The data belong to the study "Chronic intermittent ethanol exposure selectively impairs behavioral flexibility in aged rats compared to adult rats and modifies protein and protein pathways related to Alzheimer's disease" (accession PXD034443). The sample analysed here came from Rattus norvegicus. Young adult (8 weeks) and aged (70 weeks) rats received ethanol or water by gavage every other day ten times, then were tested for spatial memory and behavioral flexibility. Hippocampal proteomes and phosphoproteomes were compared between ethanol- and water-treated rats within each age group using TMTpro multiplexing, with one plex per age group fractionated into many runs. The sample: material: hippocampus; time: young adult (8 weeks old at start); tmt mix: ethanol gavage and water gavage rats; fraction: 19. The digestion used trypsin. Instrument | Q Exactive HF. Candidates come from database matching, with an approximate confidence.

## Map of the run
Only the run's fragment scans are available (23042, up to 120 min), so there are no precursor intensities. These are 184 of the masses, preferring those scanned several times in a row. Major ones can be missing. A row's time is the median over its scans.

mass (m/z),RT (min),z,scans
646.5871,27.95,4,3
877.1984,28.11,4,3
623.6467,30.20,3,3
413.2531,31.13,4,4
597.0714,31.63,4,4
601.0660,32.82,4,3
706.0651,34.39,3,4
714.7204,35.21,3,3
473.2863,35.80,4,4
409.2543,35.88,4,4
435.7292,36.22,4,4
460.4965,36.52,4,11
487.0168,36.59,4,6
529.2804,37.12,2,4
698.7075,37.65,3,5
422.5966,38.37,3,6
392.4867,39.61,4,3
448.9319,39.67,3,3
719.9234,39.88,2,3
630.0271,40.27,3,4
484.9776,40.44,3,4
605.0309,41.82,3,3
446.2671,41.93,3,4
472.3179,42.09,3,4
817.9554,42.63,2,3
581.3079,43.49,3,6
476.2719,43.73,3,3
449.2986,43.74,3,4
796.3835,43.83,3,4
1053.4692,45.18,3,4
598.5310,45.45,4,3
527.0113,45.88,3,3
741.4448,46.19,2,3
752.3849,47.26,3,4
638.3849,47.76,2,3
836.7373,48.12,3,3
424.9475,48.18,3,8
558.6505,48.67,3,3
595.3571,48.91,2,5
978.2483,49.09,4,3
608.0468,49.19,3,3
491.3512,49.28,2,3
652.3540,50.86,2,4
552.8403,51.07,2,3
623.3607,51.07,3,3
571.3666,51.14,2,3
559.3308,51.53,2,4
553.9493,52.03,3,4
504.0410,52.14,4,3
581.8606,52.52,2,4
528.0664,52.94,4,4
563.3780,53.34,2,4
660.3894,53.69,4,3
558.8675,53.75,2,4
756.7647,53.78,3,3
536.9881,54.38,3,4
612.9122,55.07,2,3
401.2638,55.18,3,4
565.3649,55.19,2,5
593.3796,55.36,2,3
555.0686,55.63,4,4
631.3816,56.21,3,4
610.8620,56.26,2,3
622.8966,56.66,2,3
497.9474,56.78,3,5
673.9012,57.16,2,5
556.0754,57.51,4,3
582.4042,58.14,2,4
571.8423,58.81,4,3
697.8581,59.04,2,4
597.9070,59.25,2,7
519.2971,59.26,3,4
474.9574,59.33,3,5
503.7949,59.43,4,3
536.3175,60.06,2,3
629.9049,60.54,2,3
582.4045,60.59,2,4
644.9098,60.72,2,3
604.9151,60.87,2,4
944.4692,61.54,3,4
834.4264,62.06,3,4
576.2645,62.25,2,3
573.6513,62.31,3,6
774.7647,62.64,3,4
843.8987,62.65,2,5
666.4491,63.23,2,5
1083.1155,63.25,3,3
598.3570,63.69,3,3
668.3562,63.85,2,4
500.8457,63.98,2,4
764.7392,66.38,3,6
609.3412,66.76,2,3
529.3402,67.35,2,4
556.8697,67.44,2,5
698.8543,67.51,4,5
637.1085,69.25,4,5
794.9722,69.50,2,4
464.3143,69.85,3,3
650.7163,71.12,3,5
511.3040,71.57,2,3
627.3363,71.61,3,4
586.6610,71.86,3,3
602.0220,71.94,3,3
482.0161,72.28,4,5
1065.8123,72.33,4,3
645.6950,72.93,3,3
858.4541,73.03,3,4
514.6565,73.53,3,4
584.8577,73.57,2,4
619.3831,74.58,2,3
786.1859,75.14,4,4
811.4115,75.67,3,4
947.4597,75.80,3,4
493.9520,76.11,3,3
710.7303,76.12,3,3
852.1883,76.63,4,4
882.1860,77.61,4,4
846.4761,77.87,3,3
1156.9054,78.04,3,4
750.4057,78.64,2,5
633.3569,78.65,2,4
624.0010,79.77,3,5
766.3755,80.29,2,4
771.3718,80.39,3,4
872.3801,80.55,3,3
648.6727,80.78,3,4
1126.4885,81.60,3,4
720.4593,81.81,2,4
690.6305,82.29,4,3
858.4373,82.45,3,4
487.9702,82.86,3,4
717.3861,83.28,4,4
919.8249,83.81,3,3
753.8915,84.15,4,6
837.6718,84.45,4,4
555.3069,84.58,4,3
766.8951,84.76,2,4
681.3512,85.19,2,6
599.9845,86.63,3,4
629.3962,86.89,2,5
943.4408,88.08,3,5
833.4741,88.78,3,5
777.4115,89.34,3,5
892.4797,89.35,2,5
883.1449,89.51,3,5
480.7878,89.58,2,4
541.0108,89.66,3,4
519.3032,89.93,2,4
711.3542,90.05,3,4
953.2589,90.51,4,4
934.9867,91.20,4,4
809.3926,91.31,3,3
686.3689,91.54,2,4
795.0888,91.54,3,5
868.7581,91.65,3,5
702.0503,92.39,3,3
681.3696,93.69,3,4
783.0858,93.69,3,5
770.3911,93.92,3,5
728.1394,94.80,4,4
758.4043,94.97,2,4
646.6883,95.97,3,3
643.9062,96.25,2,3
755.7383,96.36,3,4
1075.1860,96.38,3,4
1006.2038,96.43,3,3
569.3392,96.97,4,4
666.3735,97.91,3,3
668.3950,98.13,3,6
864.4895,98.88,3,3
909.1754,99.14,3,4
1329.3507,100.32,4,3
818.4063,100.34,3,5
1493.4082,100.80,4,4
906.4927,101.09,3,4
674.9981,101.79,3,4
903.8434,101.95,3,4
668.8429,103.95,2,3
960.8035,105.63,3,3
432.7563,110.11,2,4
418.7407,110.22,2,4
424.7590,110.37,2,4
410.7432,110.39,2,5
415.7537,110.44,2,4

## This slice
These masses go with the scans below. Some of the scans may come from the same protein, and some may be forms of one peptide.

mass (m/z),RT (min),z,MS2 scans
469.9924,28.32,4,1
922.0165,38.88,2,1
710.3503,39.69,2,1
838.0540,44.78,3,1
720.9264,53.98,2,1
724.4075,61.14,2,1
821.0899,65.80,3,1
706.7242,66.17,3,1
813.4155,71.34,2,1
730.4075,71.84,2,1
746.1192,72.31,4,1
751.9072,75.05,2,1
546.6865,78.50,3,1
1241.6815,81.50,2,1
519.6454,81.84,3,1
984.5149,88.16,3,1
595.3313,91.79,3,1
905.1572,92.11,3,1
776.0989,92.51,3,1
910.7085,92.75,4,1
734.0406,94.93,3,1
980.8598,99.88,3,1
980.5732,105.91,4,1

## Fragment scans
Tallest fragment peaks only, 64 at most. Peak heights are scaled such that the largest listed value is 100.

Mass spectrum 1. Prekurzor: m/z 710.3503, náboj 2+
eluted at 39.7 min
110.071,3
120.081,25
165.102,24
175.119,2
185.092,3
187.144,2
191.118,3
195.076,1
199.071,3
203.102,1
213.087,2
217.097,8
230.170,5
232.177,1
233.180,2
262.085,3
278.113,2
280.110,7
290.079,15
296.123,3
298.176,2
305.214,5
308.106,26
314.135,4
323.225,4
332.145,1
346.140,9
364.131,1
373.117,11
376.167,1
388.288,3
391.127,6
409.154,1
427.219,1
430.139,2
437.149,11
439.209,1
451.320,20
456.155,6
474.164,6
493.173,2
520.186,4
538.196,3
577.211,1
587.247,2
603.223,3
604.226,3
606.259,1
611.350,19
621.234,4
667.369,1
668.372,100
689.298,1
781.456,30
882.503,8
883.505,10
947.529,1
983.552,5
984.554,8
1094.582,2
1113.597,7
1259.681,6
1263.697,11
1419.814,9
Ions assigned:
451.320,y1
611.350,y2
668.372,y3
781.456,y4
882.503,y5
983.552,y6
308.106,b2
437.149,b3
538.196,b4
1094.582,y7-H2O
520.186,b4-H2O
621.234,b5-H2O
280.110,a2
409.154,a3
185.092,TT-H2O internal
203.102,TT internal
262.085,C(cam)E-CO internal
290.079,C(cam)E internal
314.135,ETT-H2O internal
332.145,ETT internal
373.117,C(cam)ET-H2O internal
391.127,C(cam)ET internal
120.081,imm(F)
305.214,cleaved tag
Top candidate: FC(cam)ETTIGC(cam)K(tmtpro)
Match confidence: high, 99%

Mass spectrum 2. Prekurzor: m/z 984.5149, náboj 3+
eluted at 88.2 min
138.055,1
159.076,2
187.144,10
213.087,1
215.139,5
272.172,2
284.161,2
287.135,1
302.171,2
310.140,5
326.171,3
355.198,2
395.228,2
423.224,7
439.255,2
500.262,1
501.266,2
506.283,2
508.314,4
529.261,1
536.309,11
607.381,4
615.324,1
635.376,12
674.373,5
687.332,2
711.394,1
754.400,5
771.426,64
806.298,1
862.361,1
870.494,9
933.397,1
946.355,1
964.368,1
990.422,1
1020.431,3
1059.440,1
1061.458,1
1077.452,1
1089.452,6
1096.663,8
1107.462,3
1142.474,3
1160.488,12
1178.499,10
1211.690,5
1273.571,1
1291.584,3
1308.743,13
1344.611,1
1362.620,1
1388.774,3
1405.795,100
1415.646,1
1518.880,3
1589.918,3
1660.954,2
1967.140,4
Ions assigned:
272.172,y2
506.283,y4
674.373,y6
771.426,y7
870.494,y8
1096.663,y10
1211.690,y11
1308.743,y12
1405.795,y13
1518.880,y14
1589.918,y15
1660.954,y16
215.139,b2
302.171,b3
501.266,b5
687.332,b7
1020.431,b10
1107.462,b11
1178.499,b12
1291.584,b13
1362.620,b14
754.400,y7-NH3
1388.774,y13-NH3
284.161,b3-H2O
355.198,b4-H2O
1089.452,b11-H2O
1160.488,b12-H2O
1273.571,b13-H2O
1344.611,b14-H2O
1415.646,b15-H2O
187.144,a2
159.076,SA internal
213.087,PD internal
287.135,SAQ internal
310.140,PPD internal
326.171,PDL internal
423.224,IPPD internal
439.255,PDLL internal
500.262,PPAPH internal
536.309,PPDLL internal
635.376,PPDLLV internal
Top candidate: TLSAQGESMDSALAAIPPDLLVPPAPHPR
Match confidence: high, 99%

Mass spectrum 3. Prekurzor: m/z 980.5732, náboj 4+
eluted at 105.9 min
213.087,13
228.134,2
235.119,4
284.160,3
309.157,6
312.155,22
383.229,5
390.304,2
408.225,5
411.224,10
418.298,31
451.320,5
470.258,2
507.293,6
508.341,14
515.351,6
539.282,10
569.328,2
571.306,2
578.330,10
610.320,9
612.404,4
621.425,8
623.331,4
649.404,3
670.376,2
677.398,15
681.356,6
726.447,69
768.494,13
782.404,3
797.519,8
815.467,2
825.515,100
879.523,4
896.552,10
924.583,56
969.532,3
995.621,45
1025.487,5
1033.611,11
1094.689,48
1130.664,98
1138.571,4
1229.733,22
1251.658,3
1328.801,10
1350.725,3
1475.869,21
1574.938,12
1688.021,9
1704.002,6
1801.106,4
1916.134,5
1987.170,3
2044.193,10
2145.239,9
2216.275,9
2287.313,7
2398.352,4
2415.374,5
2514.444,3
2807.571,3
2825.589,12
Ions assigned:
451.320,y1
508.341,y2
621.425,y3
768.494,y4
896.552,y5
1033.611,y6
1130.664,y7
1229.733,y8
1328.801,y9
1475.869,y10
1574.938,y11
1688.021,y12
1801.106,y13
1916.134,y14
1987.170,y15
2044.193,y16
2145.239,y17
2216.275,y18
2287.313,y19
2415.374,y20
2514.444,y21
2825.589,y24
418.298,b1
515.351,b2
612.404,b3
726.447,b4
825.515,b5
924.583,b6
995.621,b7
1094.689,b8
1704.002,b14
879.523,y5-NH3
2398.352,y20-NH3
2807.571,y24-H2O
390.304,a1
797.519,a5
213.087,PD internal
228.134,VQ internal
235.119,PH internal
309.157,PPN internal
312.155,VPD internal
408.225,PPNV internal
411.224,VPDV internal
507.293,PPNVV internal
539.282,PDVVQ internal
578.330,PPNVVA internal
610.320,PDVVQA internal
623.331,PHQFI internal
Top candidate: (tmtpro)-LPPNVVAVPDVVQAATGADILVFVVPHQFIGK(tmtpro)
Match confidence: high, 99%

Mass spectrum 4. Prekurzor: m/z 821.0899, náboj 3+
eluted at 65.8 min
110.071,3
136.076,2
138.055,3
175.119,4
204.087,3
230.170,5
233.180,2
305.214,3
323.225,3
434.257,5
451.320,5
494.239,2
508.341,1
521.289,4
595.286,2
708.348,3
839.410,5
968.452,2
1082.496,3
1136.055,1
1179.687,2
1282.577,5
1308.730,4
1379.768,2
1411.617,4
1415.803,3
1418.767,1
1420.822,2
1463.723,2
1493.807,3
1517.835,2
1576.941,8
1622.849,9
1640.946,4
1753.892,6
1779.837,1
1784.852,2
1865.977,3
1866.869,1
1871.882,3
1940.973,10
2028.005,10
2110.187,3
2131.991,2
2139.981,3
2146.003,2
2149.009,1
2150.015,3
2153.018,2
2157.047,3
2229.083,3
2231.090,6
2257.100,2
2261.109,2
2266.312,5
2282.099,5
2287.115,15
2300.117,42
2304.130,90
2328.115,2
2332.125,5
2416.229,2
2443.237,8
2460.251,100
Ions assigned:
175.119,y1
494.239,y4
595.286,y5
839.410,y7
968.452,y8
1082.496,y9
1282.577,y11
1411.617,y12
1940.973,y14
2028.005,y15
434.257,b1
521.289,b2
1179.687,b5
1308.730,b6
1379.768,b7
1493.807,b8
1622.849,b9
1753.892,b10
305.214,cleaved tag
Top candidate: (tmtpro)-ESPK(tmtpro)EEANEMLTTMSR
Match confidence: high, 99%

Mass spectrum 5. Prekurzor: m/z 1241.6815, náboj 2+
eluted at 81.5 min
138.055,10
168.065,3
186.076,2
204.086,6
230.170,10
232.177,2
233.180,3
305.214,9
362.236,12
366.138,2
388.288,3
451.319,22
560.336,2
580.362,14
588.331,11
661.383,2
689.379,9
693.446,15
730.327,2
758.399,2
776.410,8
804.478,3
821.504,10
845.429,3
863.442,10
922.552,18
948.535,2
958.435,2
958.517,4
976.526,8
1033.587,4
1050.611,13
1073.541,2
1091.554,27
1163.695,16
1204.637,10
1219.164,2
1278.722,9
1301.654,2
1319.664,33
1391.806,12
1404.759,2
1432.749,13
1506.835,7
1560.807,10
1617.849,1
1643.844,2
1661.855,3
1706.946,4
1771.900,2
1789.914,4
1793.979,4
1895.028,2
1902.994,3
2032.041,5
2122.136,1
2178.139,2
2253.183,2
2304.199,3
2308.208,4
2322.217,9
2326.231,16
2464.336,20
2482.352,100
Ions assigned:
451.319,y1
580.362,y2
693.446,y3
821.504,y4
922.552,y5
1050.611,y6
1163.695,y7
1278.722,y8
1391.806,y9
1506.835,y10
1706.946,y12
1793.979,y13
1895.028,y14
362.236,b1
588.331,b3
689.379,b4
776.410,b5
863.442,b6
976.526,b7
1091.554,b8
1204.637,b9
1319.664,b10
1432.749,b11
1560.807,b12
1661.855,b13
1789.914,b14
1902.994,b15
2032.041,b16
804.478,y4-NH3
1033.587,y6-NH3
758.399,b5-H2O
845.429,b6-H2O
958.517,b7-H2O
1073.541,b8-H2O
1301.654,b10-H2O
1643.844,b13-H2O
1771.900,b14-H2O
560.336,a3
661.383,a4
948.535,a7
1404.759,a11
2482.352,parent
305.214,cleaved tag
Top candidate: (tmtpro)-GPETSSLDLDIQTQLEK(tmtpro)
Match confidence: high, 99%

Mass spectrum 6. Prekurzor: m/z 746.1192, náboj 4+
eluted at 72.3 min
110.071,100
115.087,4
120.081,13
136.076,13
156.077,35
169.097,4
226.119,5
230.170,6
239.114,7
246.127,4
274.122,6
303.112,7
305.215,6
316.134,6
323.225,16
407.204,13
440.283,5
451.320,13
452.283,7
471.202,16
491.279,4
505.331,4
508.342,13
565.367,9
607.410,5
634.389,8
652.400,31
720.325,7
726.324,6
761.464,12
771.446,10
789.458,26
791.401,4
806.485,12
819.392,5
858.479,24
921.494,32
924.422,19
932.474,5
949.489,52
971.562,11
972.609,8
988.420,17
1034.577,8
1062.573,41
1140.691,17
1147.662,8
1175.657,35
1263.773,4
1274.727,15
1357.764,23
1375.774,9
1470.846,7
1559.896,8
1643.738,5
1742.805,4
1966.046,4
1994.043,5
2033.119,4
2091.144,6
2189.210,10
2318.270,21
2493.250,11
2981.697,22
Ions assigned:
156.077,y1
303.112,y2
471.202,y4
988.420,y9
452.283,b1
565.367,b2
652.400,b3
789.458,b4
949.489,b5
1062.573,b6
1175.657,b7
1274.727,b8
1375.774,b9
1559.896,b11
1994.043,b14
239.114,y2-CH4SO
407.204,y4-CH4SO
924.422,y9-CH4SO
1643.738,y15-CH4SO
1742.805,y16-CH4SO
634.389,b3-H2O
771.446,b4-H2O
1357.764,b9-H2O
1470.846,b10-H2O
2493.250,b19-H2O
761.464,a4
921.494,a5
1034.577,a6
1147.662,a7
1966.046,a14
169.097,PA internal
246.127,C(cam)L-CO internal
274.122,C(cam)L internal
316.134,PAM(ox) internal
110.071,imm(H)
120.081,imm(F)
305.215,cleaved tag
Top candidate: (tmtpro)-FLSHC(cam)LLVTLAC(cam)HHPGDFTPAM(ox)H
Match confidence: high, 98%

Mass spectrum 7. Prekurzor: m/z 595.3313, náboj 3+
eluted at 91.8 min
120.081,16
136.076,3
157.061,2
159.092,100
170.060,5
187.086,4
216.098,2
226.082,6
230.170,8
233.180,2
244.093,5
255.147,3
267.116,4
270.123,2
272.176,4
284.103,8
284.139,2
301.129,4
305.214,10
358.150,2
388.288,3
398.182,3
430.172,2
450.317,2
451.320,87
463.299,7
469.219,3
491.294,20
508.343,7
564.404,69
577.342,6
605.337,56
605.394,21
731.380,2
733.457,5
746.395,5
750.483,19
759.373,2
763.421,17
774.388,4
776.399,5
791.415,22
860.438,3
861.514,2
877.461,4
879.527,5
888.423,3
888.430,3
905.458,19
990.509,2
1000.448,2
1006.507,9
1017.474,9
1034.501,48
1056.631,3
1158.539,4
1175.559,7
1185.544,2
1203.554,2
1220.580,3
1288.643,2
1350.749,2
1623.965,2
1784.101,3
Ions assigned:
451.320,y1
564.404,y2
750.483,y3
879.527,y4
491.294,b1
605.337,b2
791.415,b3
905.458,b4
1034.501,b5
1220.580,b6
733.457,y3-NH3
861.514,y4-H2O
774.388,b3-NH3
888.430,b4-NH3
1017.474,b5-NH3
1203.554,b6-NH3
463.299,a1
577.342,a2
763.421,a3
877.461,a4
1006.507,a5
216.098,NE-CO internal
226.082,NE-H2O internal
244.093,NE internal
301.129,NW internal
430.172,WNE internal
159.092,imm(W)
305.214,cleaved tag
Top candidate: (tmtpro)-WNWNEWLK(tmtpro)
Match confidence: high, 99%

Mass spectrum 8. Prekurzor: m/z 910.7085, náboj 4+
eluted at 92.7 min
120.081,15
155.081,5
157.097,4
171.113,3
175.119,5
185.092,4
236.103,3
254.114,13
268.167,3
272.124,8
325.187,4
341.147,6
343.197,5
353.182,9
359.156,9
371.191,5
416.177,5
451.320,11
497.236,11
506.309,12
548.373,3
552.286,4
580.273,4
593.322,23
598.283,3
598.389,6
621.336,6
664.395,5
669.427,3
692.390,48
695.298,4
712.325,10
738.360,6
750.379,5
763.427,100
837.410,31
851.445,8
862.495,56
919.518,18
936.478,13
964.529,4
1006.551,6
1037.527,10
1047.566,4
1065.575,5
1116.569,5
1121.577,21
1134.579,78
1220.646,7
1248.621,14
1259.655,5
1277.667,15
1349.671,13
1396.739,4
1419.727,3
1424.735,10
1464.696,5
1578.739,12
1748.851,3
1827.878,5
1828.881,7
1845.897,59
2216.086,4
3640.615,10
Ions assigned:
175.119,y1
506.309,y4
621.336,y5
750.379,y6
837.410,y7
936.478,y8
1037.527,y9
1134.579,y10
1248.621,y11
1349.671,y12
1464.696,y13
1578.739,y14
1748.851,y16
1845.897,y17
2216.086,y21
593.322,b3
692.390,b4
763.427,b5
862.495,b6
919.518,b7
1006.551,b8
1121.577,b9
1220.646,b10
1277.667,b11
1424.735,b12
1116.569,y10-H2O
1827.878,y17-H2O
1828.881,y17-NH3
1259.655,b11-H2O
664.395,a4
1396.739,a12
155.081,PG internal
157.097,VG internal
171.113,VA internal
185.092,PS internal
268.167,PGI internal
272.124,DVG internal
359.156,VGSD internal
371.191,PSSV internal
497.236,PGIND internal
598.283,PGINDT internal
120.081,imm(F)
Top candidate: (tmtpro)-SSNVAVGSDVGFPSSVPGINDTNPTVSEDALFR
Match confidence: high, 99%

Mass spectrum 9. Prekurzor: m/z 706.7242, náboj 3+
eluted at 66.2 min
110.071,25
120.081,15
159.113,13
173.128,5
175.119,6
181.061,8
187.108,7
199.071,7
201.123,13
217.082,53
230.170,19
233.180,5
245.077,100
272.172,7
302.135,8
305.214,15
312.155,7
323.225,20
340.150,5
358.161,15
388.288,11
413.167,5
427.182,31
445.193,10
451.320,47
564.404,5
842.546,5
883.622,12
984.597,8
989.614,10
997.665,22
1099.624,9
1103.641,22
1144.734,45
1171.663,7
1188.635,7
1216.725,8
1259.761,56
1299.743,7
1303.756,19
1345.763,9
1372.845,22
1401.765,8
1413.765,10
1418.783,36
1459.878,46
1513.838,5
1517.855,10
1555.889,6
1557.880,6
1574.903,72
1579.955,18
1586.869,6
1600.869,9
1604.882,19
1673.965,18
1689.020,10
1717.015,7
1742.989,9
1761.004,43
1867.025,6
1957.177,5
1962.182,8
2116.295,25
Ions assigned:
451.320,y1
883.622,y2
997.665,y3
1144.734,y4
1259.761,y5
1372.845,y6
1459.878,y7
1574.903,y8
1673.965,y9
1761.004,y10
245.077,b2
358.161,b3
445.193,b4
1557.880,y8-NH3
1742.989,y10-H2O
340.150,b3-H2O
427.182,b4-H2O
217.082,a2
159.113,SV-CO internal
173.128,IS-CO internal
187.108,SV internal
201.123,IS internal
302.135,SVD internal
120.081,imm(F)
305.214,cleaved tag
Top candidate: DEISVDSLDFNK(tmtpro)K(tmtpro)
Match confidence: high, 99%

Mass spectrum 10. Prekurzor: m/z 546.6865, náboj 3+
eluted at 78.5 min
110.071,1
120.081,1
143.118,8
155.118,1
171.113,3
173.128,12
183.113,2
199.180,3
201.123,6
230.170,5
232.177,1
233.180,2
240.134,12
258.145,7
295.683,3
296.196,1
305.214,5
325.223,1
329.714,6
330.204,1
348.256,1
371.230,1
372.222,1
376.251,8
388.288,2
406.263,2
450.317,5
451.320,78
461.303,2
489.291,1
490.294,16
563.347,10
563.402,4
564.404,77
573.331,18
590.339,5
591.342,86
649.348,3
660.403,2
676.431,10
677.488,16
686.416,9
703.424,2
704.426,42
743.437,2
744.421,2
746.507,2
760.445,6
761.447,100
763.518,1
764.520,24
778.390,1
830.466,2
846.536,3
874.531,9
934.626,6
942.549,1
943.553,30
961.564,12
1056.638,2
Ions assigned:
451.320,y1
564.404,y2
677.488,y3
764.520,y4
934.626,y6
376.251,b1
490.294,b2
591.342,b3
704.426,b4
761.447,b5
874.531,b6
961.564,b7
746.507,y4-H2O
573.331,b3-H2O
686.416,b4-H2O
743.437,b5-H2O
744.421,b5-NH3
943.553,b7-H2O
1056.638,b8-H2O
348.256,a1
563.347,a3
676.431,a4
846.536,a6
143.118,IG-CO internal
171.113,IG internal
173.128,IS-CO internal
183.113,IS-H2O internal
201.123,IS internal
240.134,GIS-H2O internal
258.145,GIS internal
371.230,IGIS internal
305.214,cleaved tag
Top candidate: (tmtpro)-ANTIGISLIK(tmtpro)
Match confidence: high, 99%

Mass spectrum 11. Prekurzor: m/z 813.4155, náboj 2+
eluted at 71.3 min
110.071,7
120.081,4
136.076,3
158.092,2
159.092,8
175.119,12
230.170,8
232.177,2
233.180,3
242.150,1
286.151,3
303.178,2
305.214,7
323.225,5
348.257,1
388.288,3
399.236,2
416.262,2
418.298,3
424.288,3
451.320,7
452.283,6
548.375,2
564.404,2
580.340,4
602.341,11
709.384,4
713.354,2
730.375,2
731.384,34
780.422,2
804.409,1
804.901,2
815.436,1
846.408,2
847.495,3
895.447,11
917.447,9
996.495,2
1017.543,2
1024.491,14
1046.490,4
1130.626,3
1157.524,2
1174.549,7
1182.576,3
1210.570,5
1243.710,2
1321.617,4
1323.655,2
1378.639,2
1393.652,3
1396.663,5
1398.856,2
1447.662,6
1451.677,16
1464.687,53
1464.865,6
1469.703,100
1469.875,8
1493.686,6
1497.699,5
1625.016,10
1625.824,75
Ions assigned:
175.119,y1
303.178,y2
416.262,y3
602.341,y4
731.384,y5
846.408,y6
917.447,y7
1046.490,y8
1174.549,y9
452.283,b1
580.340,b2
709.384,b3
780.422,b4
895.447,b5
1024.491,b6
1210.570,b7
1323.655,b8
158.092,y1-NH3
286.151,y2-NH3
399.236,y3-NH3
1157.524,y9-NH3
424.288,a1
996.495,a6
1182.576,a7
804.409,parent-H2O^2+
804.901,parent-NH3^2+
1625.824,parent
120.081,imm(F)
159.092,imm(W)
305.214,cleaved tag
Top candidate: (tmtpro)-FQEADEWLQR
Match confidence: high, 99%

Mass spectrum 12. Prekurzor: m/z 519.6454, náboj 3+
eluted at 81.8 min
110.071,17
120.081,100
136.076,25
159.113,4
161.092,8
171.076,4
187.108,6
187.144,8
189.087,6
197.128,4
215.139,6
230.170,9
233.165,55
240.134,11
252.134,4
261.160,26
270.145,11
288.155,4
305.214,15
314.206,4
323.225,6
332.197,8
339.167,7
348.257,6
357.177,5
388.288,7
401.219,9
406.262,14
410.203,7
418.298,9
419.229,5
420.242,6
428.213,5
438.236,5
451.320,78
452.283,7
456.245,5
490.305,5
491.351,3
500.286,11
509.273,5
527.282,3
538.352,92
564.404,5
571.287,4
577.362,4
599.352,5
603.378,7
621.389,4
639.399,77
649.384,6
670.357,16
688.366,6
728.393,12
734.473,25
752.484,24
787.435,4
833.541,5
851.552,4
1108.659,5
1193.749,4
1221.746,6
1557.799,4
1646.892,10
Ions assigned:
451.320,y1
538.352,y2
639.399,y3
752.484,y4
851.552,y5
261.160,b2
332.197,b3
419.229,b4
621.389,y3-H2O
734.473,y4-H2O
833.541,y5-H2O
401.219,b4-H2O
500.286,b5-H2O
688.366,b7-H2O
787.435,b8-H2O
233.165,a2
159.113,SV-CO internal
161.092,ST-CO internal
171.076,ST-H2O internal
187.108,SV internal
187.144,LT-CO internal
189.087,ST internal
197.128,LT-H2O internal
215.139,LT internal
270.145,VST-H2O internal
288.155,VST internal
314.206,TVL internal
120.081,imm(F)
305.214,cleaved tag
Top candidate: FLASVSTVLTSK(tmtpro)
Match confidence: high, 99%

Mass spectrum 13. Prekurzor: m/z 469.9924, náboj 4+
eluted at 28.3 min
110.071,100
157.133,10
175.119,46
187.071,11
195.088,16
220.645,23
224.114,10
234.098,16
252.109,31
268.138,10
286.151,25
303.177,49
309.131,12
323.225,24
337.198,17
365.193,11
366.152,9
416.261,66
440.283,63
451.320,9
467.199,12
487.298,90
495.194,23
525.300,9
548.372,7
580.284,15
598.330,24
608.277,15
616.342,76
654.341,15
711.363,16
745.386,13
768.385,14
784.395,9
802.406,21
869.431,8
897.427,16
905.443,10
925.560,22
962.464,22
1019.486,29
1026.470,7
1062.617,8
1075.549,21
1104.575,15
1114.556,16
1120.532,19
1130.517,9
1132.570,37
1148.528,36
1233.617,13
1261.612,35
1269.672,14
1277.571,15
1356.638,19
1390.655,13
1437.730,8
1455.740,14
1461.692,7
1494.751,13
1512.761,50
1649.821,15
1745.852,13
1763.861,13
Ions assigned:
175.119,y1
303.177,y2
416.261,y3
487.298,y4
616.342,y5
745.386,y6
802.406,y7
1075.549,b8
1132.570,b9
1261.612,b10
1390.655,b11
1461.692,b12
286.151,y2-NH3
598.330,y5-H2O
784.395,y7-H2O
1114.556,b9-H2O
1104.575,a9
1233.617,a10
187.071,GE internal
195.088,GH internal
252.109,GGH internal
309.131,GGHG internal
110.071,imm(H)
Top candidate: (tmtpro)-IGGHGGEYGEEALQR
Match confidence: high, 99%

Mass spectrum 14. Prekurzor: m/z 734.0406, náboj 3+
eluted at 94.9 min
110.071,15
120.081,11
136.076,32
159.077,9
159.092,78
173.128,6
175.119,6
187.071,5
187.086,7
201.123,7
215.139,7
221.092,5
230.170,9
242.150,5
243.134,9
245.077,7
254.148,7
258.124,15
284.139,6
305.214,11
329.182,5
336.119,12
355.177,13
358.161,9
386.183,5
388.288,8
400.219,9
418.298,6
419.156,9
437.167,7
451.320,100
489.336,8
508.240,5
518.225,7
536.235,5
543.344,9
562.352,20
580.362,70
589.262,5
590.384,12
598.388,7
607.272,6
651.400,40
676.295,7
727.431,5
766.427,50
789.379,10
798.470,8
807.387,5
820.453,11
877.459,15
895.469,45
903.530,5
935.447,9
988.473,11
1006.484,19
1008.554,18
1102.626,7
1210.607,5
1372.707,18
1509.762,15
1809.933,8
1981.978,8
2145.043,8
Ions assigned:
451.320,y1
580.362,y2
651.400,y3
766.427,y4
895.469,y5
1008.554,y6
221.092,b2
336.119,b3
437.167,b4
536.235,b5
607.272,b6
807.387,b8
935.447,b9
1006.484,b10
562.352,y2-H2O
877.459,y5-H2O
419.156,b4-H2O
518.225,b5-H2O
589.262,b6-H2O
676.295,b7-H2O
789.379,b8-H2O
988.473,b10-H2O
508.240,a5
159.077,AS internal
173.128,TV-CO internal
187.071,DA internal
201.123,TV internal
215.139,LE-CO internal
242.150,LQ internal
243.134,LE internal
245.077,ED internal
258.124,AW internal
329.182,SLQ internal
358.161,LED internal
386.183,QAW internal
400.219,ASLQ internal
136.076,imm(Y)
159.092,imm(W)
305.214,cleaved tag
Top candidate: YGDTVASLQAWLEDAEK(tmtpro)
Match confidence: high, 99%

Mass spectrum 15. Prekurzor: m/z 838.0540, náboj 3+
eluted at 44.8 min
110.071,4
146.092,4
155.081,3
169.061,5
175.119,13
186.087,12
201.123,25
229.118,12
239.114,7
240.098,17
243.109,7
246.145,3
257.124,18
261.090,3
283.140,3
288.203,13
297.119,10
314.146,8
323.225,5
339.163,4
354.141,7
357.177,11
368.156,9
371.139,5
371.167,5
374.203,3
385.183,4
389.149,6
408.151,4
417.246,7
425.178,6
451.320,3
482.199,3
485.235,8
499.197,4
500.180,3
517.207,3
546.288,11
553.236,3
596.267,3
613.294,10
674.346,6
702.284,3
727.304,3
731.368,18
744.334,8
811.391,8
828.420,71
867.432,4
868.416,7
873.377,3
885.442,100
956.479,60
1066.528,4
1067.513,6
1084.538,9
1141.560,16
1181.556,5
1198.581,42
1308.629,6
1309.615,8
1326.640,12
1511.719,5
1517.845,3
Ions assigned:
175.119,y1
288.203,y2
417.246,y3
546.288,y4
674.346,y5
731.368,y6
828.420,y7
885.442,y8
956.479,y9
1084.538,y10
1141.560,y11
1198.581,y12
1326.640,y13
1511.719,y15
229.118,b2
357.177,b3
485.235,b4
613.294,b5
744.334,b6
873.377,b7
811.391,y7-NH3
867.432,y8-H2O
868.416,y8-NH3
1066.528,y10-H2O
1067.513,y10-NH3
1181.556,y12-NH3
1308.629,y13-H2O
1309.615,y13-NH3
339.163,b3-H2O
596.267,b5-NH3
727.304,b6-NH3
201.123,a2
155.081,GP internal
186.087,QG internal
243.109,QGG internal
257.124,QQ internal
261.090,ME internal
283.140,PGQ internal
314.146,QGQ internal
371.139,QME-H2O internal
371.167,GQQG internal
385.183,QQQ internal
389.149,QME internal
517.207,QQME internal
Top candidate: DLQQQMEQGQQGGQAGPGQEELR
Match confidence: high, 99%

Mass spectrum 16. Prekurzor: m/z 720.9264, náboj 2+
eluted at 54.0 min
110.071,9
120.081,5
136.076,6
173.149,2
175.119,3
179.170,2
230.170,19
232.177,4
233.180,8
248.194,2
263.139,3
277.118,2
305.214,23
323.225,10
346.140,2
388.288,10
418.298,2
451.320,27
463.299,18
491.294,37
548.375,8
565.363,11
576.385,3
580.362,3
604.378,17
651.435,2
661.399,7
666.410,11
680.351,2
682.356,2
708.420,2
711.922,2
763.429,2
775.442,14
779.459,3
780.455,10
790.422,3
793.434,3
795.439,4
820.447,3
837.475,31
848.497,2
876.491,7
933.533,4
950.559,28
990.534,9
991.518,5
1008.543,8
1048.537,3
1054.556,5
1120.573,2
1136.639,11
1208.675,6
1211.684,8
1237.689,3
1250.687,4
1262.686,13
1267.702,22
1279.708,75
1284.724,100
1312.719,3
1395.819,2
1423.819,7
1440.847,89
Ions assigned:
451.320,y1
565.363,y2
666.410,y3
780.455,y4
837.475,y5
950.559,y6
491.294,b1
604.378,b2
661.399,b3
775.442,b4
876.491,b5
990.534,b6
763.429,y4-NH3
820.447,y5-NH3
933.533,y6-NH3
463.299,a1
576.385,a2
848.497,a5
711.922,parent-H2O^2+
1440.847,parent
305.214,cleaved tag
Top candidate: (tmtpro)-WLGNTNK(tmtpro)
Match confidence: high, 99%

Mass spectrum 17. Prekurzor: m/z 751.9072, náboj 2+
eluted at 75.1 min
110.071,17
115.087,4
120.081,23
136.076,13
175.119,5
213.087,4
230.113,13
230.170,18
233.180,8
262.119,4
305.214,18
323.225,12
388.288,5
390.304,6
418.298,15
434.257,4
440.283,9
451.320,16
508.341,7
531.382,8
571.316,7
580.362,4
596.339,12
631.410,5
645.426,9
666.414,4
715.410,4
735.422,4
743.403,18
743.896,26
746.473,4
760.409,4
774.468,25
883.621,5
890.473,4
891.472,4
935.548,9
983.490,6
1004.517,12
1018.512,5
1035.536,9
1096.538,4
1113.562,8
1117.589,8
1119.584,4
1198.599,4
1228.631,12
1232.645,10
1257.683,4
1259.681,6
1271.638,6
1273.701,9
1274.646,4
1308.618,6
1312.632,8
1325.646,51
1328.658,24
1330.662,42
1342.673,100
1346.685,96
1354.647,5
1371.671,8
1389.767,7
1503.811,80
Ions assigned:
230.113,y2
760.409,y6
1035.536,y8
596.339,b2
743.403,b3
890.473,b4
1004.517,b5
1273.701,b7
213.087,y2-NH3
1018.512,y8-NH3
440.283,a1
715.410,a3
120.081,imm(F)
136.076,imm(Y)
305.214,cleaved tag
891.472,b4 isotope
Top candidate: (tmtpro)-YQFFNLRPN
Match confidence: fairly high, 90%

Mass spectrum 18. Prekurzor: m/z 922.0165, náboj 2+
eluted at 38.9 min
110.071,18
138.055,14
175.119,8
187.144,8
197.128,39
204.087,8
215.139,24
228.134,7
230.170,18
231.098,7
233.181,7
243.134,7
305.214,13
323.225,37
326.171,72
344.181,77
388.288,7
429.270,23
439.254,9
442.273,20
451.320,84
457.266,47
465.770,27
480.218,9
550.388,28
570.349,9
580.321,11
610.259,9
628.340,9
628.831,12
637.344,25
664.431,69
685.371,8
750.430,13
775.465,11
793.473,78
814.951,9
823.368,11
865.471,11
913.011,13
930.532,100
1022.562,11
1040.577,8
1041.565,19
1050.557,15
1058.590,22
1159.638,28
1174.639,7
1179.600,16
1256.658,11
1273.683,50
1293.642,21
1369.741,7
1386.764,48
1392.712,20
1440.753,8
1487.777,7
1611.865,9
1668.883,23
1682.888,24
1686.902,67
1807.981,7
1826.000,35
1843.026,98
Ions assigned:
451.320,y1
550.388,y2
664.431,y3
793.473,y4
930.532,y5
1058.590,y6
1159.638,y7
580.321,y7^2+
1273.683,y8
637.344,y8^2+
1386.764,y9
750.430,y10^2+
814.951,y11^2+
865.471,y12^2+
215.139,b2
344.181,b3
457.266,b4
570.349,b5
1050.557,b9
1179.600,b10
1293.642,b11
1392.712,b12
775.465,y4-H2O
1040.577,y6-H2O
1041.565,y6-NH3
1256.658,y8-NH3
628.340,y8-H2O^2+
628.831,y8-NH3^2+
1369.741,y9-NH3
685.371,y9-NH3^2+
1611.865,y11-NH3
197.128,b2-H2O
326.171,b3-H2O
439.254,b4-H2O
187.144,a2
429.270,a4
1022.562,a9
913.011,parent-H2O^2+
1843.026,parent
228.134,IN internal
231.098,TE internal
243.134,EI internal
480.218,HENV internal
110.071,imm(H)
305.214,cleaved tag
Top candidate: LTEIINTQHENVK(tmtpro)
Match confidence: high, 99%

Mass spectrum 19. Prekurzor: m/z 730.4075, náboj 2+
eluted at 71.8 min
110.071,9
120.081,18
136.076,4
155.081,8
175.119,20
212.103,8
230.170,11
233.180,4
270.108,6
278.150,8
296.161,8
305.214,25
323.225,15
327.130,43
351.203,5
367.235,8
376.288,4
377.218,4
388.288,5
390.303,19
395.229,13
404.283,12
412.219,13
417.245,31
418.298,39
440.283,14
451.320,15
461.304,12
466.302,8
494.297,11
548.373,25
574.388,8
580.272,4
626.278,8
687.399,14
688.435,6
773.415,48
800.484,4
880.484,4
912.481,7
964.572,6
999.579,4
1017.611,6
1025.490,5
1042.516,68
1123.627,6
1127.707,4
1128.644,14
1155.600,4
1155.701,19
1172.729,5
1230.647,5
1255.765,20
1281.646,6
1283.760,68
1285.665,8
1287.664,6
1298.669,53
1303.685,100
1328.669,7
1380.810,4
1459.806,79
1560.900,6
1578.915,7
Ions assigned:
175.119,y1
417.245,y3
773.415,y7
1042.516,y10
418.298,b1
687.399,b4
800.484,b5
1025.490,y10-NH3
390.303,a1
1459.806,parent
270.108,PGD internal
305.214,cleaved tag
Top candidate: (tmtpro)-LPGDLAGDLER
Match confidence: high, 99%

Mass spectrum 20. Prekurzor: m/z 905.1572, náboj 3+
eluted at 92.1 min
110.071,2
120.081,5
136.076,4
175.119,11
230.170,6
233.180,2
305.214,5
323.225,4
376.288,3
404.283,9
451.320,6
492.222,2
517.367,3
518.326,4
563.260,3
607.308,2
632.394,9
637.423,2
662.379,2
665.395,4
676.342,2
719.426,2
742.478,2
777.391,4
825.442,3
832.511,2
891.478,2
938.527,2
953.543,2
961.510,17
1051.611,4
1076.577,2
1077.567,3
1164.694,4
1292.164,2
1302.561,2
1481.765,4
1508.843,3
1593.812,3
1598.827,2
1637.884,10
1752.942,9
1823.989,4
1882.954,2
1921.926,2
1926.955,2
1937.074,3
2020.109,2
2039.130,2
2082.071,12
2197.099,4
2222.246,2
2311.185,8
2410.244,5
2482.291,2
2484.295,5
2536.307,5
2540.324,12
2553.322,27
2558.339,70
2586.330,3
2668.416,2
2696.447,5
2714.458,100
Ions assigned:
175.119,y1
492.222,y4
563.260,y5
676.342,y6
777.391,y7
961.510,y9
1508.843,y11
1637.884,y12
2082.071,y16
2197.099,y17
404.283,b1
517.367,b2
632.394,b3
719.426,b4
832.511,b5
1076.577,b7
1752.942,b10
1823.989,b11
1937.074,b12
2222.246,b15
2020.109,b13-H2O
376.288,a1
305.214,cleaved tag
Top candidate: (tmtpro)-VIDSLEDEK(tmtpro)DALTLAMADR
Match confidence: high, 99%

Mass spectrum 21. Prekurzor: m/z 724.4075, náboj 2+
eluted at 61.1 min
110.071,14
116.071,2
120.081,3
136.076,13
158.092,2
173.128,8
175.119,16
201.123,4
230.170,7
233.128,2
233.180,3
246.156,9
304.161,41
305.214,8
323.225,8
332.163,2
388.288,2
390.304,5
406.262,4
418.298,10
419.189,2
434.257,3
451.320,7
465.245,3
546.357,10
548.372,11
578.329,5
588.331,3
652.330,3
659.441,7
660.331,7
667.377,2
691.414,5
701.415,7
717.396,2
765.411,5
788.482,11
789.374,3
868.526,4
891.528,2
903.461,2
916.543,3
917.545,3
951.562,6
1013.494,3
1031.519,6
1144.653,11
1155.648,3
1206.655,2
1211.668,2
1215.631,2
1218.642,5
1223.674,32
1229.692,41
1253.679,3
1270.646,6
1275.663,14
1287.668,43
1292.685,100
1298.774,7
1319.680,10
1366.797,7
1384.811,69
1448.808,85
Ions assigned:
175.119,y1
304.161,y2
419.189,y3
660.331,y5
789.374,y6
418.298,b1
546.357,b2
659.441,b3
788.482,b4
916.543,b5
1144.653,b7
158.092,y1-NH3
1013.494,y8-NH3
390.304,a1
305.214,cleaved tag
Top candidate: (tmtpro)-LQLEQLDER
Match confidence: high, 99%

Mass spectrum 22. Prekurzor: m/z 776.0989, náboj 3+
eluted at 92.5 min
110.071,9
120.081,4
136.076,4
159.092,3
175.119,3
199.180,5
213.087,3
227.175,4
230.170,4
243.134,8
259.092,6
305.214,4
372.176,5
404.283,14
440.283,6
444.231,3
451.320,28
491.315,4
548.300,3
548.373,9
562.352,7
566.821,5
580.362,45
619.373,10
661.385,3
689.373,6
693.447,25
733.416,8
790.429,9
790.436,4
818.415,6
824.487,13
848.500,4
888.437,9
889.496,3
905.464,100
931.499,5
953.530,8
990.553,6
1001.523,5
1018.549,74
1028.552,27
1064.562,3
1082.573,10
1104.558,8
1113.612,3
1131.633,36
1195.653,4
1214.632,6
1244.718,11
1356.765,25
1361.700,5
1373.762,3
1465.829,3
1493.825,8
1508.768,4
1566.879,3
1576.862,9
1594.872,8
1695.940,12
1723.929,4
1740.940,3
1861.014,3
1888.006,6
Ions assigned:
451.320,y1
580.362,y2
693.447,y3
824.487,y4
953.530,y5
1082.573,y6
1195.653,y7
404.283,b1
491.315,b2
619.373,b3
733.416,b4
790.436,b5
905.464,b6
1018.549,b7
1131.633,b8
1244.718,b9
1373.762,b10
562.352,y2-H2O
1064.562,y6-H2O
888.437,b6-NH3
1001.523,b7-NH3
1113.612,b8-H2O
990.553,a7
199.180,IL-CO internal
227.175,IL internal
243.134,IE internal
259.092,EE internal
372.176,IEE internal
305.214,cleaved tag
Top candidate: (tmtpro)-VSQNGDILIEEMIEK(tmtpro)
Match confidence: high, 99%

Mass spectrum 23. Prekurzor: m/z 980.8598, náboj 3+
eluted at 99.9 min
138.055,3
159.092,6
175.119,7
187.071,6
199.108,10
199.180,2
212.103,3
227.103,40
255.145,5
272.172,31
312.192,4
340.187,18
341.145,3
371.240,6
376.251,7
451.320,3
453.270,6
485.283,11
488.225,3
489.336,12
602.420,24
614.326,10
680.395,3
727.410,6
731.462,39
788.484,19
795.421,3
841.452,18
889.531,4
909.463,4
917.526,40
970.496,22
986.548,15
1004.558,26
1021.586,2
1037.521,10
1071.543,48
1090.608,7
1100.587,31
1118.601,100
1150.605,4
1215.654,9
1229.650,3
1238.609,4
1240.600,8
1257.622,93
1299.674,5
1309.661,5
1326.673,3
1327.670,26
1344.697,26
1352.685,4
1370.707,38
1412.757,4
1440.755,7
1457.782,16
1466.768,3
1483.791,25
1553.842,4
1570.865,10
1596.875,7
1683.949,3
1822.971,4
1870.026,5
Ions assigned:
175.119,y1
272.172,y2
371.240,y3
485.283,y4
614.326,y5
727.410,y6
841.452,y7
970.496,y8
1071.543,y9
1257.622,y10
1370.707,y11
1483.791,y12
1596.875,y13
1822.971,y15
376.251,b1
489.336,b2
602.420,b3
731.462,b4
788.484,b5
917.526,b6
1004.558,b7
1118.601,b8
1215.654,b9
1344.697,b10
1457.782,b11
1570.865,b12
1683.949,b13
1870.026,b14
255.145,y2-NH3
1240.600,y10-NH3
1352.685,y11-H2O
1466.768,y12-NH3
986.548,b7-H2O
1100.587,b8-H2O
1327.670,b10-NH3
1440.755,b11-NH3
1553.842,b12-NH3
889.531,a6
1090.608,a8
187.071,EG internal
199.108,PE-CO internal
212.103,NP internal
227.103,PE internal
340.187,PEI internal
341.145,NPE internal
453.270,PEIL internal
159.092,imm(W)
Top candidate: (tmtpro)-ALLEGESNPEILIWTENIENVPR
Match confidence: high, 99%

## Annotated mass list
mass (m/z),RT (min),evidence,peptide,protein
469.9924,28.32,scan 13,(tmtpro)-IGGHGGEYGEEALQR,Hba1 (or a close relative)
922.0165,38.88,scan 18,LTEIINTQHENVK(tmtpro),Gpd1
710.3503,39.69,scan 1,FC(cam)ETTIGC(cam)K(tmtpro),Gpd1
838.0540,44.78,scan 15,DLQQQMEQGQQGGQAGPGQEELR,Syne1
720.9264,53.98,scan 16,(tmtpro)-WLGNTNK(tmtpro),Syne1
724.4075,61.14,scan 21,(tmtpro)-LQLEQLDER,Syne1
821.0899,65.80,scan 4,(tmtpro)-ESPK(tmtpro)EEANEMLTTMSR,Syne1
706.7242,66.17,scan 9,DEISVDSLDFNK(tmtpro)K(tmtpro),Ppp2r2d (or a close relative)
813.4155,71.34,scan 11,(tmtpro)-FQEADEWLQR,Syne1
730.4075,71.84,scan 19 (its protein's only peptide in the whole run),(tmtpro)-LPGDLAGDLER,Stard3 (rests on one peptide)
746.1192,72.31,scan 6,(tmtpro)-FLSHC(cam)LLVTLAC(cam)HHPGDFTPAM(ox)H,Hba1 (or a close relative)
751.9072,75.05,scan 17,(tmtpro)-YQFFNLRPN,Rimbp2
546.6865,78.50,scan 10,(tmtpro)-ANTIGISLIK(tmtpro),Gpd1
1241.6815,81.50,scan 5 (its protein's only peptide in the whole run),(tmtpro)-GPETSSLDLDIQTQLEK(tmtpro),Pex5l (rests on one peptide)
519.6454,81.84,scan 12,FLASVSTVLTSK(tmtpro),Hba1 (or a close relative)
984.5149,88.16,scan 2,TLSAQGESMDSALAAIPPDLLVPPAPHPR,Rimbp2
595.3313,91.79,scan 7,(tmtpro)-WNWNEWLK(tmtpro),Pik3c3
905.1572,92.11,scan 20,(tmtpro)-VIDSLEDEK(tmtpro)DALTLAMADR,Synm
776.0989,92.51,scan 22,(tmtpro)-VSQNGDILIEEMIEK(tmtpro),Syne1
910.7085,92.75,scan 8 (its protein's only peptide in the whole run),(tmtpro)-SSNVAVGSDVGFPSSVPGINDTNPTVSEDALFR,Cuedc1 (rests on one peptide)
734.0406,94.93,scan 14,YGDTVASLQAWLEDAEK(tmtpro),Syne1
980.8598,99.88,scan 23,(tmtpro)-ALLEGESNPEILIWTENIENVPR,Synm
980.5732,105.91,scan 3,(tmtpro)-LPPNVVAVPDVVQAATGADILVFVVPHQFIGK(tmtpro),Gpd1

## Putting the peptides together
- Scans 1, 3, 10 and 18: 4 peptides of Glycerol-3-phosphate dehydrogenase [NAD(+)], cytoplasmic (Gpd1, O35077). These scans cover residues 50-62, 69-100, 111-120 and 161-169 of its 349 residues.
- Scans 2 and 17: 2 peptides of RIMS-binding protein 2 (Rimbp2, Q9JIR1). These scans cover residues 436-444 and 563-591 of its 1049 residues.
- Scans 4, 11, 14, 15, 16, 21 and 22: 7 peptides of Spectrin repeat containing nuclear envelope protein 1 (Syne1, A0ABK0LEP2). These scans cover residues 608-624, 766-781, 1281-1303, 1725-1733, 3595-3604, 6779-6785 and 7806-7820 of its 8820 residues.
- Scans 6, 12 and 13: 3 peptides of Hemoglobin subunit alpha-1/2 (Hba1, P01946). These scans cover residues 18-32, 101-123 and 129-140 of its 142 residues.
- Scans 20 and 23: 2 peptides of Synemin (Synm, G3V9G5). These scans cover residues 272-290 and 313-335 of its 1557 residues.